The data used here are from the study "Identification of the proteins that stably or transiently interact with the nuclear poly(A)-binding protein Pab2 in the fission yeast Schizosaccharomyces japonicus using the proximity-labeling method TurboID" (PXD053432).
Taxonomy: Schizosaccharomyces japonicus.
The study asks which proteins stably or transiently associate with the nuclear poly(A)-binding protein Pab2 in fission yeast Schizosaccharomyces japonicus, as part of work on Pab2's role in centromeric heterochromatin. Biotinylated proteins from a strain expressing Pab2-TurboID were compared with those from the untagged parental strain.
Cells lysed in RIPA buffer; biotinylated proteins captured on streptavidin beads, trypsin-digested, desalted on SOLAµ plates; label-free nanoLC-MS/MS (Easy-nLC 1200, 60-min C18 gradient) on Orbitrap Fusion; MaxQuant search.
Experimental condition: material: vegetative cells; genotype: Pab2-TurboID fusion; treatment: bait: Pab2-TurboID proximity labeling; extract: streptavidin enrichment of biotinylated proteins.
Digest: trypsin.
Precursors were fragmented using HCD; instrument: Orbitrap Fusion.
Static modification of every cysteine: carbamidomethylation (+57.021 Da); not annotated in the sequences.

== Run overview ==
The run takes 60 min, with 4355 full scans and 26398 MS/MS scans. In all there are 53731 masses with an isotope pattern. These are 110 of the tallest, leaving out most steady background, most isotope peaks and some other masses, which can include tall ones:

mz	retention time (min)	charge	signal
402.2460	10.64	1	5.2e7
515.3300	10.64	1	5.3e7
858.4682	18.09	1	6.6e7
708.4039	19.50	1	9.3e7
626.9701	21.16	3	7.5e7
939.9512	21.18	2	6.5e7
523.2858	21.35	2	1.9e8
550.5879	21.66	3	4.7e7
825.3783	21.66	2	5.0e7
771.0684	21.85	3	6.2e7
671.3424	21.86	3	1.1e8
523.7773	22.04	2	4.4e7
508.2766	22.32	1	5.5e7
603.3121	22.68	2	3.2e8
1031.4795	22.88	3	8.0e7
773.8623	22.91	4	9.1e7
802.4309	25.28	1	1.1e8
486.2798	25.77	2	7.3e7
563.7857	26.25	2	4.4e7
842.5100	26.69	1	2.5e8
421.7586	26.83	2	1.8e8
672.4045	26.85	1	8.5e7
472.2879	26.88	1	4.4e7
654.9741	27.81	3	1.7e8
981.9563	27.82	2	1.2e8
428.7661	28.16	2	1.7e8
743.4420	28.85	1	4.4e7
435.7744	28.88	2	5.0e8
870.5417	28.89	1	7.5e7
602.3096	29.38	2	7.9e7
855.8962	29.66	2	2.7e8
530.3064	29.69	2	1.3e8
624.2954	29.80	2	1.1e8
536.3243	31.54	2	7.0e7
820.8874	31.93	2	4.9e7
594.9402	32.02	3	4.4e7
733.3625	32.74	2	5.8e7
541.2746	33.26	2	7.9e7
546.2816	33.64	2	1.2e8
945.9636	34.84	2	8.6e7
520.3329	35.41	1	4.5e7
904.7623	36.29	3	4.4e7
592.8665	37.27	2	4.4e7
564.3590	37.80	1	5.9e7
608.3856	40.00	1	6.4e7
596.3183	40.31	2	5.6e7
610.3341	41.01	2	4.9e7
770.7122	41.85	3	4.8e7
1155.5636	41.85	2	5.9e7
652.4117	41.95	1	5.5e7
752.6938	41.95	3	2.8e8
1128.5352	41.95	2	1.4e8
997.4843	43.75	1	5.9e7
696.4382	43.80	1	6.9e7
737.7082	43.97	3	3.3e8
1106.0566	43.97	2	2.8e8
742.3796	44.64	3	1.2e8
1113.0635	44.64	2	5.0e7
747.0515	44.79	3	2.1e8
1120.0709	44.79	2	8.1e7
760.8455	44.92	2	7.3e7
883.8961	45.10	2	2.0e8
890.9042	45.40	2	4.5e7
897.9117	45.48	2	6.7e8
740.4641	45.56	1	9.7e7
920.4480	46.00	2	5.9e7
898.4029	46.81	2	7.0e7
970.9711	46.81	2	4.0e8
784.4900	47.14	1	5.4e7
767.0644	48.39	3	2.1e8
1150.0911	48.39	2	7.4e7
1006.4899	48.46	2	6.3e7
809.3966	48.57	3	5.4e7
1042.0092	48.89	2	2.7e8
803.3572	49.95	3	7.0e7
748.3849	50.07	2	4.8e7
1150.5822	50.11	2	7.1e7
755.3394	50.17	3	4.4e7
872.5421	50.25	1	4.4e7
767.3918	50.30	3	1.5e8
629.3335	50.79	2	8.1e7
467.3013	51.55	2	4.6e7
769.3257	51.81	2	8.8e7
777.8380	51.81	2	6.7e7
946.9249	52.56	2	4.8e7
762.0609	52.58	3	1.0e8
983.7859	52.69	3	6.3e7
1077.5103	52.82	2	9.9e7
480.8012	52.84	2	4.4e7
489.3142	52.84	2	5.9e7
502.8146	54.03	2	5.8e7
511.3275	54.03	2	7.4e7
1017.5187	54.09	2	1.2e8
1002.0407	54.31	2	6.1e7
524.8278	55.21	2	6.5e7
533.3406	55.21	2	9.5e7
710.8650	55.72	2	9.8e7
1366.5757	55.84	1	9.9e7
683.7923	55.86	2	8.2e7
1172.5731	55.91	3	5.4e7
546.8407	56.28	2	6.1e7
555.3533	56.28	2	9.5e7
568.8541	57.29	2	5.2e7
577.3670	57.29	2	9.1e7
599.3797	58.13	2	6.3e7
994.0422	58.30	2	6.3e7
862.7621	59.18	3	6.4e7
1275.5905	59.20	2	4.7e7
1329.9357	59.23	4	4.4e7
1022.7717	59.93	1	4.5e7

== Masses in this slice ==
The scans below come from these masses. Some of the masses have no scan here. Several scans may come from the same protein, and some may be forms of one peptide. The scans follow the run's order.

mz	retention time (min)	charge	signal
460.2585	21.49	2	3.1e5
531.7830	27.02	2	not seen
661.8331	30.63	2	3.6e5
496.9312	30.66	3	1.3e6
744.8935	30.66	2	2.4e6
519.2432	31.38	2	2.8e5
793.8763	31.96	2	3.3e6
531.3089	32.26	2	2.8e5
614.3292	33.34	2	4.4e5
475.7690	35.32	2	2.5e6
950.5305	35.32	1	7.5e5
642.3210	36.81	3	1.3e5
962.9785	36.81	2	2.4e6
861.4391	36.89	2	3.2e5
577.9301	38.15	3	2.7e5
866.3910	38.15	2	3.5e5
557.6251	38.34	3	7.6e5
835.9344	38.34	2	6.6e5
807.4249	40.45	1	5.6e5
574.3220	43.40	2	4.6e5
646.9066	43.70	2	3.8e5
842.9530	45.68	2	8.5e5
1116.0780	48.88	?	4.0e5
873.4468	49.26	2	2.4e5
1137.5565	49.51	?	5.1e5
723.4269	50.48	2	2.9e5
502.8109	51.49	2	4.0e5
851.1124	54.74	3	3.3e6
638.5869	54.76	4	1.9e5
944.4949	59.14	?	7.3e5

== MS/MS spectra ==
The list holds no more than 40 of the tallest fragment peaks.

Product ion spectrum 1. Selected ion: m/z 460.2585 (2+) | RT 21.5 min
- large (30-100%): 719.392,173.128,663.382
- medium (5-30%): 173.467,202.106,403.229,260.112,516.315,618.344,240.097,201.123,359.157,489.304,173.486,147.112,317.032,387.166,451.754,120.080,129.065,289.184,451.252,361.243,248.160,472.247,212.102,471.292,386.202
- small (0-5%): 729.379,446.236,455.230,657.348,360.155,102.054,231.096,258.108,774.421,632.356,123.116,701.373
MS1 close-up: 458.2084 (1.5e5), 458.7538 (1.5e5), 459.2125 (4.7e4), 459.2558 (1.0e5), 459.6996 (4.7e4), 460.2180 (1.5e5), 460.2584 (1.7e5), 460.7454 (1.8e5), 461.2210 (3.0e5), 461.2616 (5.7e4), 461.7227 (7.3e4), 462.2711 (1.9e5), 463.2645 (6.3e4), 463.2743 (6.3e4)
Putative IDs:
1) SLTEQITK, 0.98
Fragment matches:
imm. E 102.05
y1+ 147.11
a2+ 173.13
b2+ 201.12
internal TE 231.10
internal EQ-H2O 240.10
y2+ 248.16
internal EQ 258.11
internal TEQ 359.16
y3+ 361.24
prec-H2O++ 451.25
prec-H2O++ 13C 451.75
y4-H2O+ 471.29
y4+ 489.30
y5+ 618.34
y6+ 719.39

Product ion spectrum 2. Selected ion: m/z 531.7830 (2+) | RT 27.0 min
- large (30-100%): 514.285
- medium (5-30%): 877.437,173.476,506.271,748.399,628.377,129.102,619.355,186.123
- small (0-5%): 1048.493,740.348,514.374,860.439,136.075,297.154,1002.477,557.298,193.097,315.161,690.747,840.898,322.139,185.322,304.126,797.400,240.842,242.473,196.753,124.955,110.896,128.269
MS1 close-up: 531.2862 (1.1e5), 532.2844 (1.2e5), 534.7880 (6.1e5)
Putative IDs:
1) GKEELPSFR, 0.99
Fragment matches:
b2+ 186.12
b3-H2O+ 297.15
b3+ 315.16
y4+ 506.27
b5+ 557.30
y5+ 619.36
y6+ 748.40
y7+ 877.44

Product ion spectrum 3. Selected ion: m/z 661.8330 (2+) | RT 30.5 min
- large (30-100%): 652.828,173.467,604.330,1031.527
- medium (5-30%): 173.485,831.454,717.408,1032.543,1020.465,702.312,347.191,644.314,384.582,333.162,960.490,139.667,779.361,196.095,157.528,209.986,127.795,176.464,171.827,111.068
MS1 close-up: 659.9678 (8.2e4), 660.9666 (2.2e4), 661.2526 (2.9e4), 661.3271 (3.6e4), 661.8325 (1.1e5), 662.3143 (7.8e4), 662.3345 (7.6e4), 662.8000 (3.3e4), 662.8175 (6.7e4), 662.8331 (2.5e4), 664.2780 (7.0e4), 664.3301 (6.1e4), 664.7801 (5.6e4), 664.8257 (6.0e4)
Putative IDs:
1) QYAENLSGIAEK, 0.99
Fragment matches:
y3+ 347.19
y6+ 604.33
prec-H2O++ 652.83
b6-NH3+ 702.31
y7+ 717.41
y8+ 831.45
y9+ 960.49
y10+ 1031.53

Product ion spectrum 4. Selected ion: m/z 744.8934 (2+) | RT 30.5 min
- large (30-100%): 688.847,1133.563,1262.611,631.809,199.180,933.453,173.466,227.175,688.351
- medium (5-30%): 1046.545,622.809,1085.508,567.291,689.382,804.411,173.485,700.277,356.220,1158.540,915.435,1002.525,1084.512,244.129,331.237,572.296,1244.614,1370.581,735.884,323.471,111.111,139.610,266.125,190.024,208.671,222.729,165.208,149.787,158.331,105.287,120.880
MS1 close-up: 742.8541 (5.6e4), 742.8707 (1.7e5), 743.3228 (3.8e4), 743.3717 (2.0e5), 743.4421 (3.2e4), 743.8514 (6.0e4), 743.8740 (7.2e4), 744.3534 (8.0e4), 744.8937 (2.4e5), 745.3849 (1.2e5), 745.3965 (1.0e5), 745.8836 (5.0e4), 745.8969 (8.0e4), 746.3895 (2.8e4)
Putative IDs:
1) IIESLEDDKDLAK, 0.99
Fragment matches:
a2+ 199.18
b2+ 227.18
internal DK 244.13
y3+ 331.24
b3+ 356.22
y10++ 567.29
y11-H2O++ 622.81
y11++ 631.81
y12++ 688.35
y6+ 689.38
prec-H2O++ 735.88
y7+ 804.41
b8+ 915.44
y8+ 933.45
y9+ 1046.55
y10+ 1133.56
b10+ 1158.54
y11-H2O+ 1244.61
y11+ 1262.61

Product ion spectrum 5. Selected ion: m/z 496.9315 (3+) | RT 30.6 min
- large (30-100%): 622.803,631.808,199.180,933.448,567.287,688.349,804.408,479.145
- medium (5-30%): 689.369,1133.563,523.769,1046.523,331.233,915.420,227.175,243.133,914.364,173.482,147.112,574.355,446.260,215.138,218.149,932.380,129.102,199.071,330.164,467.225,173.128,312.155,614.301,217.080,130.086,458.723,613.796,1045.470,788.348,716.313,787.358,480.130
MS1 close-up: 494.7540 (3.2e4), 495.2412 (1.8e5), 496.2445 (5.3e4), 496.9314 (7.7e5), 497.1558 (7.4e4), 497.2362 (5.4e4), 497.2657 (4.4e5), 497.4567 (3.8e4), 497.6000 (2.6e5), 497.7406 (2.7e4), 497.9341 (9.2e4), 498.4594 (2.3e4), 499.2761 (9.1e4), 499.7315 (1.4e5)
The same neutral mass as scan 4, at another charge and at about the same time. Recurring here: that scan's y3+, y7+, y8+, y9+, y10+, y10++, y11++ and y12++.
Putative IDs:
1) IIESLEDDKDLAK, 0.99
Fragment matches:
y1-H2O+ 129.10
y1-NH3+ 130.09
y1+ 147.11
internal ES-H2O 199.07
a2+ 199.18
internal IE-CO 215.14
internal ES 217.08
y2+ 218.15
b2+ 227.18
internal IE 243.13
internal IES-H2O 312.16
internal IES 330.16
y3+ 331.23
y4+ 446.26
y8++ 467.23
y9++ 523.77
y10++ 567.29
y5+ 574.36
y11-H2O++ 622.80
y11++ 631.81
y12++ 688.35
y7+ 804.41
b8+ 915.42
y8+ 933.45
y9+ 1046.52
y10+ 1133.56

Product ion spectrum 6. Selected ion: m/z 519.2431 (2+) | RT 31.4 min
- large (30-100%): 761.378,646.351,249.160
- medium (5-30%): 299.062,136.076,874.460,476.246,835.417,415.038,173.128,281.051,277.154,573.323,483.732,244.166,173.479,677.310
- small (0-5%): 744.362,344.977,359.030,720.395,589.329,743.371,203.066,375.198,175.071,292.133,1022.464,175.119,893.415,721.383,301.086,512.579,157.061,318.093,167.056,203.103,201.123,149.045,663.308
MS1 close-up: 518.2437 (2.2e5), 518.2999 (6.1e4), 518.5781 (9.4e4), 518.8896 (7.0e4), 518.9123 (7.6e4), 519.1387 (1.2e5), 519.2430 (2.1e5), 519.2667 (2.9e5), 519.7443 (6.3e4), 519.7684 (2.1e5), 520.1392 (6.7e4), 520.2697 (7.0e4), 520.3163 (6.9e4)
Putative IDs:
1) SDDFSELPK, 0.90
Fragment matches:
a2+ 175.07
b2+ 203.07
y2+ 244.17
b3+ 318.09
y5+ 573.32
y6+ 720.40
y7+ 835.42
Further peaks fit a co-eluting peptide: YLDGLTAER (2+), giving y1+ 175.12, b2+ 277.15, y3+ 375.20, y4+ 476.25, y5+ 589.33, y6+ 646.35, y7+ 761.38, y8+ 874.46

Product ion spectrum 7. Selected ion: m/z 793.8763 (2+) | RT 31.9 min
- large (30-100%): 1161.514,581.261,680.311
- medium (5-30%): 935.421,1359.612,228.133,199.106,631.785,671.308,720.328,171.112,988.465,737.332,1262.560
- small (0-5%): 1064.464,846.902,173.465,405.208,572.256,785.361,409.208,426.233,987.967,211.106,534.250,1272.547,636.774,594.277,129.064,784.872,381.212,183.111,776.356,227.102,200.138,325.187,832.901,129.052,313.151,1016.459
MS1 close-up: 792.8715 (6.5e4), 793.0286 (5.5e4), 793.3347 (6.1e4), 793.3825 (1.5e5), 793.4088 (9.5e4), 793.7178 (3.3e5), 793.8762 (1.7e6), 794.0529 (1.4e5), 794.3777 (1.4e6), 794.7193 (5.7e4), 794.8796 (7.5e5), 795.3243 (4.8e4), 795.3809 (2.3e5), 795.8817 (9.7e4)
Putative IDs:
1) LNPTPESQWETER, 0.99
Fragment matches:
internal PT-CO 171.11
internal PT 199.11
a2+ 200.14
b2-NH3+ 211.11
internal PE 227.10
b2+ 228.13
internal NPT 313.15
b3+ 325.19
y3+ 405.21
b4-NH3+ 409.21
b4+ 426.23
y4+ 534.25
y9-H2O++ 572.26
y9++ 581.26
y10++ 631.79
y11-H2O++ 671.31
y11++ 680.31
y5+ 720.33
y12++ 737.33
prec-H2O++ 784.87
prec-NH3++ 785.36
y7+ 935.42
y8+ 1064.46
y9+ 1161.51
y10+ 1262.56
y11+ 1359.61

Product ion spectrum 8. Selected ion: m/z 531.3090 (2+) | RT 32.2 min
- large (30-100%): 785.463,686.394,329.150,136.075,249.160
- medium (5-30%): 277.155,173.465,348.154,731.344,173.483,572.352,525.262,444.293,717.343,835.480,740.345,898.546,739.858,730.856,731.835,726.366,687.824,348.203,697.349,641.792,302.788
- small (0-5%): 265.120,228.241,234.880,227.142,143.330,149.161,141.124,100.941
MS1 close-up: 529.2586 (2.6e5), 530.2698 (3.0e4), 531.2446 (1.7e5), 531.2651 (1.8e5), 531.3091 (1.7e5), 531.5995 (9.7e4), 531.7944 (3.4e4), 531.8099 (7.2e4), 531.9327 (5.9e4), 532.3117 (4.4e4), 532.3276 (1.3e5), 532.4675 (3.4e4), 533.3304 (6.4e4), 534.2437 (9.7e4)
Putative IDs:
1) YLVNQGVIR, 0.99
Fragment matches:
imm. Y 136.08
a2+ 249.16
b2+ 277.16
y4+ 444.29
y5+ 572.35
y6+ 686.39
y7+ 785.46
y8+ 898.55

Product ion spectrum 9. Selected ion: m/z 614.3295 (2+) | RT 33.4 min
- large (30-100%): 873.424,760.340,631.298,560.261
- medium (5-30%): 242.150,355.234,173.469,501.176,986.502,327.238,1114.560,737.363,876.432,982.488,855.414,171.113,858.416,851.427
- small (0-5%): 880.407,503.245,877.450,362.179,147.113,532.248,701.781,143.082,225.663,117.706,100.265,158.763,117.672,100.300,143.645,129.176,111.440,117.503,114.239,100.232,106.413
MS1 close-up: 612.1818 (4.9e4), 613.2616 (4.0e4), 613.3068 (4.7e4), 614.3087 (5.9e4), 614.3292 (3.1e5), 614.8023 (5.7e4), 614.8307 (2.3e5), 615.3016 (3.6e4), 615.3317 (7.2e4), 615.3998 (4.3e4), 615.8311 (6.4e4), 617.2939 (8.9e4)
Putative IDs:
1) IGAILEAGCAPR, 0.99
Fragment matches:
b2+ 171.11
b3+ 242.15
a4+ 327.24
b4+ 355.23
y4+ 503.25
y5+ 560.26
y6+ 631.30
y7+ 760.34
y8-H2O+ 855.41
y8+ 873.42
y9+ 986.50
y11+ 1114.56

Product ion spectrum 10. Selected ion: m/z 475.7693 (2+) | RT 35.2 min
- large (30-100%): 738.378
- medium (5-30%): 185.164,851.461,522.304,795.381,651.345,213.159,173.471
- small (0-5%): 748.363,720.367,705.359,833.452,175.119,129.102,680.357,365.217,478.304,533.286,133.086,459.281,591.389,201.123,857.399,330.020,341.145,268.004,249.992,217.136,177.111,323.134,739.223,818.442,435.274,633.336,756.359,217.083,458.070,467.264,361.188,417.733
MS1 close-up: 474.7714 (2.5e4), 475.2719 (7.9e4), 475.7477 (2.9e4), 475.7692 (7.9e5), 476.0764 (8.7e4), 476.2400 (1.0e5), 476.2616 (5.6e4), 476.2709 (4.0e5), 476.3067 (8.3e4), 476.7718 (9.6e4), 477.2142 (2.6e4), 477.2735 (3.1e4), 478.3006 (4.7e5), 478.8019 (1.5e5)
Putative IDs:
1) VLSESFIR, 0.99
Fragment matches:
y1+ 175.12
a2+ 185.16
internal LS 201.12
b2+ 213.16
internal SE 217.08
y3+ 435.27
y4+ 522.30
y5-H2O+ 633.34
y5+ 651.35
y6-H2O+ 720.37
y6+ 738.38
y7-H2O+ 833.45
y7+ 851.46

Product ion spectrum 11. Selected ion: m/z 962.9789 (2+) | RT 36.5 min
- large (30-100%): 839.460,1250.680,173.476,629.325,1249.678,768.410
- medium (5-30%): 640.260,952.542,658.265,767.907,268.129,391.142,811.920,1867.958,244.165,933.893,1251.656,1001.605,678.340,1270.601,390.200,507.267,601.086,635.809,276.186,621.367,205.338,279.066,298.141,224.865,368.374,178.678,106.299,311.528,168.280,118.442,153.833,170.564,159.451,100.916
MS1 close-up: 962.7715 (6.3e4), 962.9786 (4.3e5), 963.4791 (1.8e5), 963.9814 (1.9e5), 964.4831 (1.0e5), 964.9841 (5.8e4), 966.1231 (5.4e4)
Putative IDs:
1) ESSSPSTPAEIPLPAANEK, 0.90
Fragment matches:
internal PAE 298.14
y3+ 390.20
b4+ 391.14
y6+ 629.33
b7-H2O+ 658.27
y15++ 767.91
y8+ 839.46
y9+ 952.54
y12+ 1249.68
y12+ 13C 1250.68

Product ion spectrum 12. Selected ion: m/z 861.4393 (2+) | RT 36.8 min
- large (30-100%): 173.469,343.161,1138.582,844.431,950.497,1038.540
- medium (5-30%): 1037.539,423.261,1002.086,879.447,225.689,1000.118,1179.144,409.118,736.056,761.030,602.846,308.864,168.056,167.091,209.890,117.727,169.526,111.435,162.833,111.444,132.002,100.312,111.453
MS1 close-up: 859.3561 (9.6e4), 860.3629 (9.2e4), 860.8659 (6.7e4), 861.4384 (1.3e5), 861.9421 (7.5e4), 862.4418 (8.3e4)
Putative IDs:
1) INDLQTSANNDIYLK, 0.90
Fragment matches:
b3+ 343.16
y3+ 423.26
y7+ 879.45
y8+ 950.50
y9+ 1037.54
y10+ 1138.58

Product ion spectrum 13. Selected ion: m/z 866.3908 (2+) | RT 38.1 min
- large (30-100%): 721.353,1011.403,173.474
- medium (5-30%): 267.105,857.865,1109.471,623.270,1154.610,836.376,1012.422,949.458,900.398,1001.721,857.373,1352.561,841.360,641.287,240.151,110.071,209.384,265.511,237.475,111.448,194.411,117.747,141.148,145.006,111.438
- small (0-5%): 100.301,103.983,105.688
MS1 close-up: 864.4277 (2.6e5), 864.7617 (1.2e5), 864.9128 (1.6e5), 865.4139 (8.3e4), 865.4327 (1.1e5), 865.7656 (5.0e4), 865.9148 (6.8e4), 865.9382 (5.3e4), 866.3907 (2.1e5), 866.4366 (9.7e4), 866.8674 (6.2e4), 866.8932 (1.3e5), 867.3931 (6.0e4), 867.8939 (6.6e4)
Putative IDs:
1) HELNECLDPFNTSR, 0.90
Fragment matches:
imm. H 110.07
b2+ 267.11
b5+ 623.27
y6+ 721.35
y7+ 836.38
prec-H2O++ 857.37
prec-NH3++ 857.87
y8+ 949.46
b8+ 1011.40
y11+ 1352.56

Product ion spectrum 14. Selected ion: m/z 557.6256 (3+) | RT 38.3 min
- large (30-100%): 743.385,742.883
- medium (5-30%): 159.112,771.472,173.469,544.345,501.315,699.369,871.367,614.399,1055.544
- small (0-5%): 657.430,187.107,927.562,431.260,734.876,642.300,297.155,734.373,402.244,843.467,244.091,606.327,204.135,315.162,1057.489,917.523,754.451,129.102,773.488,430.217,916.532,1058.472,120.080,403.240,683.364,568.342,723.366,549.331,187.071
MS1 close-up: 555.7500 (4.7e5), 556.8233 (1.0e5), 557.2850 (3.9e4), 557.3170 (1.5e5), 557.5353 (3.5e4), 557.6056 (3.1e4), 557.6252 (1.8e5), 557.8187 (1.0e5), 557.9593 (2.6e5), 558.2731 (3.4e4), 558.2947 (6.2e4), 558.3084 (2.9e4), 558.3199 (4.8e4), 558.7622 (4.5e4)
Putative IDs:
1) SVSWRPDNDLVQVR, 0.99
Fragment matches:
a2+ 159.11
b2+ 187.11
y3+ 402.24
internal SWR 430.22
y4+ 501.32
y10++ 606.33
y5+ 614.40
y11++ 699.37
y12-NH3++ 734.37
y12-NH3++ 13C 734.88
y12++ 742.88
y12++ 13C 743.39
y7+ 843.47
y9+ 1055.54
Further peaks fit a co-eluting peptide: ADGVNIINIGK (2+), giving b2+ 187.07, y2+ 204.14, b3+ 244.09, y4+ 431.26, y5+ 544.35, y6+ 657.43, y7+ 771.47, y9+ 927.56

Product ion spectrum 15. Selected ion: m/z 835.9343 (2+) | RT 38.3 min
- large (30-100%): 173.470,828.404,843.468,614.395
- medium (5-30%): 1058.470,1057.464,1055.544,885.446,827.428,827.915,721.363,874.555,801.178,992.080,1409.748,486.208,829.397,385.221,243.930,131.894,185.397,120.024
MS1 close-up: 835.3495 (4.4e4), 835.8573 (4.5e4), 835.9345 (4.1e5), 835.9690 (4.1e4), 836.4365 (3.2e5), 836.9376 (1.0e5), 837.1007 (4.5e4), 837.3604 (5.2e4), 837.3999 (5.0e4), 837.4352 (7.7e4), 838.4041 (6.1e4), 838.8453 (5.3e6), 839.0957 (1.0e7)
Same neutral mass as scan 14, in a different charge state and at about the same time. The peaks in common include that scan's y5+, y7+ and y9+.
Putative IDs:
1) SVSWRPDNDLVQVR, 0.60
Fragment matches:
y3-NH3+ 385.22
y5+ 614.40
prec-NH3++ 827.43
b7+ 828.40
y7+ 843.47
y9+ 1055.54
b9+ 1057.46
b9+ 13C 1058.47

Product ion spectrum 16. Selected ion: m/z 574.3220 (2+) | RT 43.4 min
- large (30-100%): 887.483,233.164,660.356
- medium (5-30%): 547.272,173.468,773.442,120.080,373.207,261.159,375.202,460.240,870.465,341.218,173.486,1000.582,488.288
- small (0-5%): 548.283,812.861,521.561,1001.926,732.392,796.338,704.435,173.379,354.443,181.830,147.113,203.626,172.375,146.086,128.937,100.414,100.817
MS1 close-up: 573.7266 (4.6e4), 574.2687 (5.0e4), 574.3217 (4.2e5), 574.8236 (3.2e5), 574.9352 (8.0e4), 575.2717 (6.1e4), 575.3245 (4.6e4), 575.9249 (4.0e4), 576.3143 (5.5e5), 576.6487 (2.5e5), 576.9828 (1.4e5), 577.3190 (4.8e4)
Putative IDs:
1) FINLLSSPEK, 0.99
Fragment matches:
imm. F 120.08
y1+ 147.11
a2+ 233.16
b2+ 261.16
internal INL 341.22
y3+ 373.21
b3+ 375.20
y4+ 460.24
b4+ 488.29
y5+ 547.27
y6+ 660.36
y7+ 773.44
y8-NH3+ 870.47
y8+ 887.48

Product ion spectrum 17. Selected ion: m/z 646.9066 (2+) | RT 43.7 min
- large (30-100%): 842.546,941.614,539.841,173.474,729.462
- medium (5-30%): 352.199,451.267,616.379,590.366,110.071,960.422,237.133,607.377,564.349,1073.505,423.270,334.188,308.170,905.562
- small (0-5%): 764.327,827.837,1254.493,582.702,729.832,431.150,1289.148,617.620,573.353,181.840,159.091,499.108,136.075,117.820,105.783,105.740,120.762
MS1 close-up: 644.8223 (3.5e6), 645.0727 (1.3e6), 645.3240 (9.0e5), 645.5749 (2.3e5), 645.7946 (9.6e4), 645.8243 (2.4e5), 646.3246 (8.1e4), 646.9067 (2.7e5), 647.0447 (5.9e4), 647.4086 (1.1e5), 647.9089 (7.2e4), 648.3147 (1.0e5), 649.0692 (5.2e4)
Putative IDs:
1) LTHVILQVLTR, 0.99
Fragment matches:
imm. H 110.07
internal HV 237.13
b3-H2O+ 334.19
b3+ 352.20
a4+ 423.27
b4+ 451.27
y9++ 539.84
b5+ 564.35
y10++ 590.37
y5+ 616.38
y6+ 729.46
y7+ 842.55
y8+ 941.61

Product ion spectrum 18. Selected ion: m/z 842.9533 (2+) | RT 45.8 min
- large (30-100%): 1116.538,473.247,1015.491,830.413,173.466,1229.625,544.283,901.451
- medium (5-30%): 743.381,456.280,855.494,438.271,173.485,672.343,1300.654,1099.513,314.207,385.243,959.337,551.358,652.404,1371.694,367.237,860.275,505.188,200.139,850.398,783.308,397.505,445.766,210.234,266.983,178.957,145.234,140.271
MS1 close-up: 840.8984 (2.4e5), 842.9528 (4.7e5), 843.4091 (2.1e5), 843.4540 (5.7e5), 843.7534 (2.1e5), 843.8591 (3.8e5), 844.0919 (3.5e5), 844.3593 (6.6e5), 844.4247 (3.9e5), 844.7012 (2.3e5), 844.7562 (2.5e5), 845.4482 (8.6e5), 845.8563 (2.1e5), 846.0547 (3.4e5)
Putative IDs:
1) SILAALTNASAQAPSNR, 0.99
Fragment matches:
b3+ 314.21
b4-H2O+ 367.24
b4+ 385.24
b5-H2O+ 438.27
b5+ 456.28
y4+ 473.25
y5+ 544.28
b6-H2O+ 551.36
b7-H2O+ 652.40
y6+ 672.34
y7+ 743.38
y8+ 830.41
b9+ 855.49
y9+ 901.45
y10+ 1015.49
y11-NH3+ 1099.51
y11+ 1116.54
y12+ 1229.63
y13+ 1300.65
y14+ 1371.69

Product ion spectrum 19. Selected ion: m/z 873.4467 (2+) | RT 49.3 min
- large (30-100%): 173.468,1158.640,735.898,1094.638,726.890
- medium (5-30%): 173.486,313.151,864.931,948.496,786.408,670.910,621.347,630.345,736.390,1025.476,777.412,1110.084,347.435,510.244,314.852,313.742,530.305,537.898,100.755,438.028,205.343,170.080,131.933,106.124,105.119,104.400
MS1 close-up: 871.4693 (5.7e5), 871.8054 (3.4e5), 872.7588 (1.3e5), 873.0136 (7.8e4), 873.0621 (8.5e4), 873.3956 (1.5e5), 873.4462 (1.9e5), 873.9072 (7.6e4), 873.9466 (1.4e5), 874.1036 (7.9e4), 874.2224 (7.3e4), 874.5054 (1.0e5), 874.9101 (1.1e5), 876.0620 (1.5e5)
Putative IDs:
1) SSTPNTPLSAIM[+15.9949]AGLNR, 0.90
Fragment matches:
internal TPN 313.15
y5+ 530.31
y12-H2O++ 621.35
y12++ 630.35
y14-H2O++ 726.89
y14++ 735.90
y15-H2O++ 777.41
y15++ 786.41
prec-NH3++ 864.93
y9+ 948.50
y11-CH4SO+ 1094.64
y11+ 1158.64

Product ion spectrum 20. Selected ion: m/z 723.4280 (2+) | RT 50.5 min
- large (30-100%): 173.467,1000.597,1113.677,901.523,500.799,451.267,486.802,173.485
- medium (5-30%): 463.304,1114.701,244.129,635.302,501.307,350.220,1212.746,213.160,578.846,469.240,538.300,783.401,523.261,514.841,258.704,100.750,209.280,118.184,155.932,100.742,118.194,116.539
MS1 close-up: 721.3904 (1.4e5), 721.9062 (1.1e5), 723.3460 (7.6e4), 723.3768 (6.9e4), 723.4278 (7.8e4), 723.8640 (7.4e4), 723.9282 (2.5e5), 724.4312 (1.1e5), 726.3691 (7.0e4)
Putative IDs:
1) LVHIPINNVLVGSA, 0.99
Fragment matches:
b2+ 213.16
internal VGS 244.13
b3+ 350.22
b8++ 451.27
b4+ 463.30
b9++ 500.80
internal PINNV 538.30
b8+ 901.52
b9+ 1000.60
b10+ 1113.68
b11+ 1212.75

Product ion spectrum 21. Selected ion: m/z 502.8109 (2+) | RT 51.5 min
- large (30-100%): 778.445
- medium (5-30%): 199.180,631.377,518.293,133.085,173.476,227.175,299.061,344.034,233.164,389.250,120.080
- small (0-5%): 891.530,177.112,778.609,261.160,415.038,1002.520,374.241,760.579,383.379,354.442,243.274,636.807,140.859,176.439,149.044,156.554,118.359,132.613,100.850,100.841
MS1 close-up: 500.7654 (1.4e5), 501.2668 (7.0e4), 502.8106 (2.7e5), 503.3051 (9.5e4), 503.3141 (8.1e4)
Putative IDs:
1) LIFLEITR, 0.99
Fragment matches:
imm. F 120.08
a2+ 199.18
b2+ 227.18
internal IF-CO 233.16
internal IF 261.16
b3+ 374.24
y3+ 389.25
y4+ 518.29
y5+ 631.38
y6+ 778.45
y7+ 891.53

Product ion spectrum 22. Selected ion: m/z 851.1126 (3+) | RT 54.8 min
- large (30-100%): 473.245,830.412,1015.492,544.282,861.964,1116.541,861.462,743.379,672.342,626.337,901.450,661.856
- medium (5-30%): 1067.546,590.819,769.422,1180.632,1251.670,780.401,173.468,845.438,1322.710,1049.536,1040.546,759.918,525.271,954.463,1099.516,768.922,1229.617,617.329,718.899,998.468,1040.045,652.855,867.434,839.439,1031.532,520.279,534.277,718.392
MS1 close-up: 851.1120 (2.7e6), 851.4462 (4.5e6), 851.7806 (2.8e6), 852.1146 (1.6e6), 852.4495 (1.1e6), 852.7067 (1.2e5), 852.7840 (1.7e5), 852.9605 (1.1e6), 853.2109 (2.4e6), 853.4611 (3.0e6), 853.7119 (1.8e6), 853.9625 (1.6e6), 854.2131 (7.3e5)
Compared with scan 18, this peptide measures about 866.42 Da heavier. Recurring here: that scan's y4+, y6+, y7+, y8+, y9+, y10+, y11+ and y12+. Shifted by that mass: scan 18's b3+ to 1180.63 (b12+ here), b4+ to 1251.67 (b13+ here), b5+ to 1322.71 (b14+ here).
Putative IDs:
1) SAVSAQHVSSILAALTNASAQAPSNR, 0.99
Fragment matches:
y4+ 473.25
b11-H2O++ 525.27
b11++ 534.28
b12++ 590.82
b13-H2O++ 617.33
b13++ 626.34
b14-H2O++ 652.86
b14++ 661.86
y6+ 672.34
b15++ 718.39
b15++ 13C 718.90
y7+ 743.38
b16-H2O++ 759.92
b16++ 768.92
b16++ 13C 769.42
b8+ 780.40
y8+ 830.41
a9+ 839.44
prec-NH3+++ 845.44
b18++ 861.46
b18++ 13C 861.96
b9+ 867.43
y9+ 901.45
b10+ 954.46
y10-NH3+ 998.47
y10+ 1015.49
b22-NH3++ 1031.53
b22++ 1040.05
b22++ 13C 1040.55
b11-H2O+ 1049.54
b11+ 1067.55
y11-NH3+ 1099.52
y11+ 1116.54
b12+ 1180.63
y12+ 1229.62
b13+ 1251.67
b14+ 1322.71

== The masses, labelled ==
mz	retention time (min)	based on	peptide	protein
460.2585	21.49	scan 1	SLTEQITK	ppn1
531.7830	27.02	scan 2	GKEELPSFR	ppn1
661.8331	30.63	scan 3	QYAENLSGIAEK	ppn1
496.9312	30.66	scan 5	IIESLEDDKDLAK	ppn1
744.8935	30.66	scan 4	IIESLEDDKDLAK	ppn1
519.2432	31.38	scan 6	SDDFSELPK	sss1
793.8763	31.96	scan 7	LNPTPESQWETER	ppn1
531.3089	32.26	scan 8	YLVNQGVIR	imp1
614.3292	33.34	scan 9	IGAILEAGCAPR	imp1
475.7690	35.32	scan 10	VLSESFIR	ppn1
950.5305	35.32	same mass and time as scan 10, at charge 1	VLSESFIR	ppn1
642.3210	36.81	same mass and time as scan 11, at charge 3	ESSSPSTPAEIPLPAANEK	ppn1
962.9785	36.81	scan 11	ESSSPSTPAEIPLPAANEK	ppn1
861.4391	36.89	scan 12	INDLQTSANNDIYLK	imp1
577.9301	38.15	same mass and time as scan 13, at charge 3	HELNECLDPFNTSR	ppn1
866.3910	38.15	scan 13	HELNECLDPFNTSR	ppn1
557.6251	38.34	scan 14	SVSWRPDNDLVQVR	ppn1
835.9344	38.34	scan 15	SVSWRPDNDLVQVR (uncertain)	ppn1, if the peptide is right
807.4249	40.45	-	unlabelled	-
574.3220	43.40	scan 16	FINLLSSPEK	imp1
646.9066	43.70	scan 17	LTHVILQVLTR	ppn1
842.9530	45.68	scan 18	SILAALTNASAQAPSNR	ppn1
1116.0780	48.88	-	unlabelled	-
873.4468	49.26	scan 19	SSTPNTPLSAIM[+15.9949]AGLNR	ppn1
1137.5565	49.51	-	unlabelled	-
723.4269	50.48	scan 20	LVHIPINNVLVGSA	sss1
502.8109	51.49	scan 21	LIFLEITR	ppn1
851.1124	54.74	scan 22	SAVSAQHVSSILAALTNASAQAPSNR	ppn1
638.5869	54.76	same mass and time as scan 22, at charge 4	SAVSAQHVSSILAALTNASAQAPSNR	ppn1
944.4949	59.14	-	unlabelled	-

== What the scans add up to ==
- Scans 1, 2, 3, 4, 5, 7, 10, 11, 13, 14, 17, 18, 19, 21 and 22: 14 peptides of mRNA cleavage and polyadenylation specificity factor complex associated protein (ppn1, B6K4E4). These scans cover residues 266-279, 302-309, 347-357, 388-399, 482-498, 521-537, 568-594, 655-667, 680-706 and 739-764 of its 783 residues. Scan 15 may belong here too.
- Scans 6 and 20: 2 peptides of Translocon gamma subunit Sss1 (sss1, B6JX32). These scans cover residues 6-14 and 58-71 of its 71 residues.
- Scans 8, 9, 12 and 16: 4 peptides of Importin subunit alpha (imp1, B6JWR2). These scans cover residues 169-178, 285-296, 416-424 and 479-493 of its 543 residues.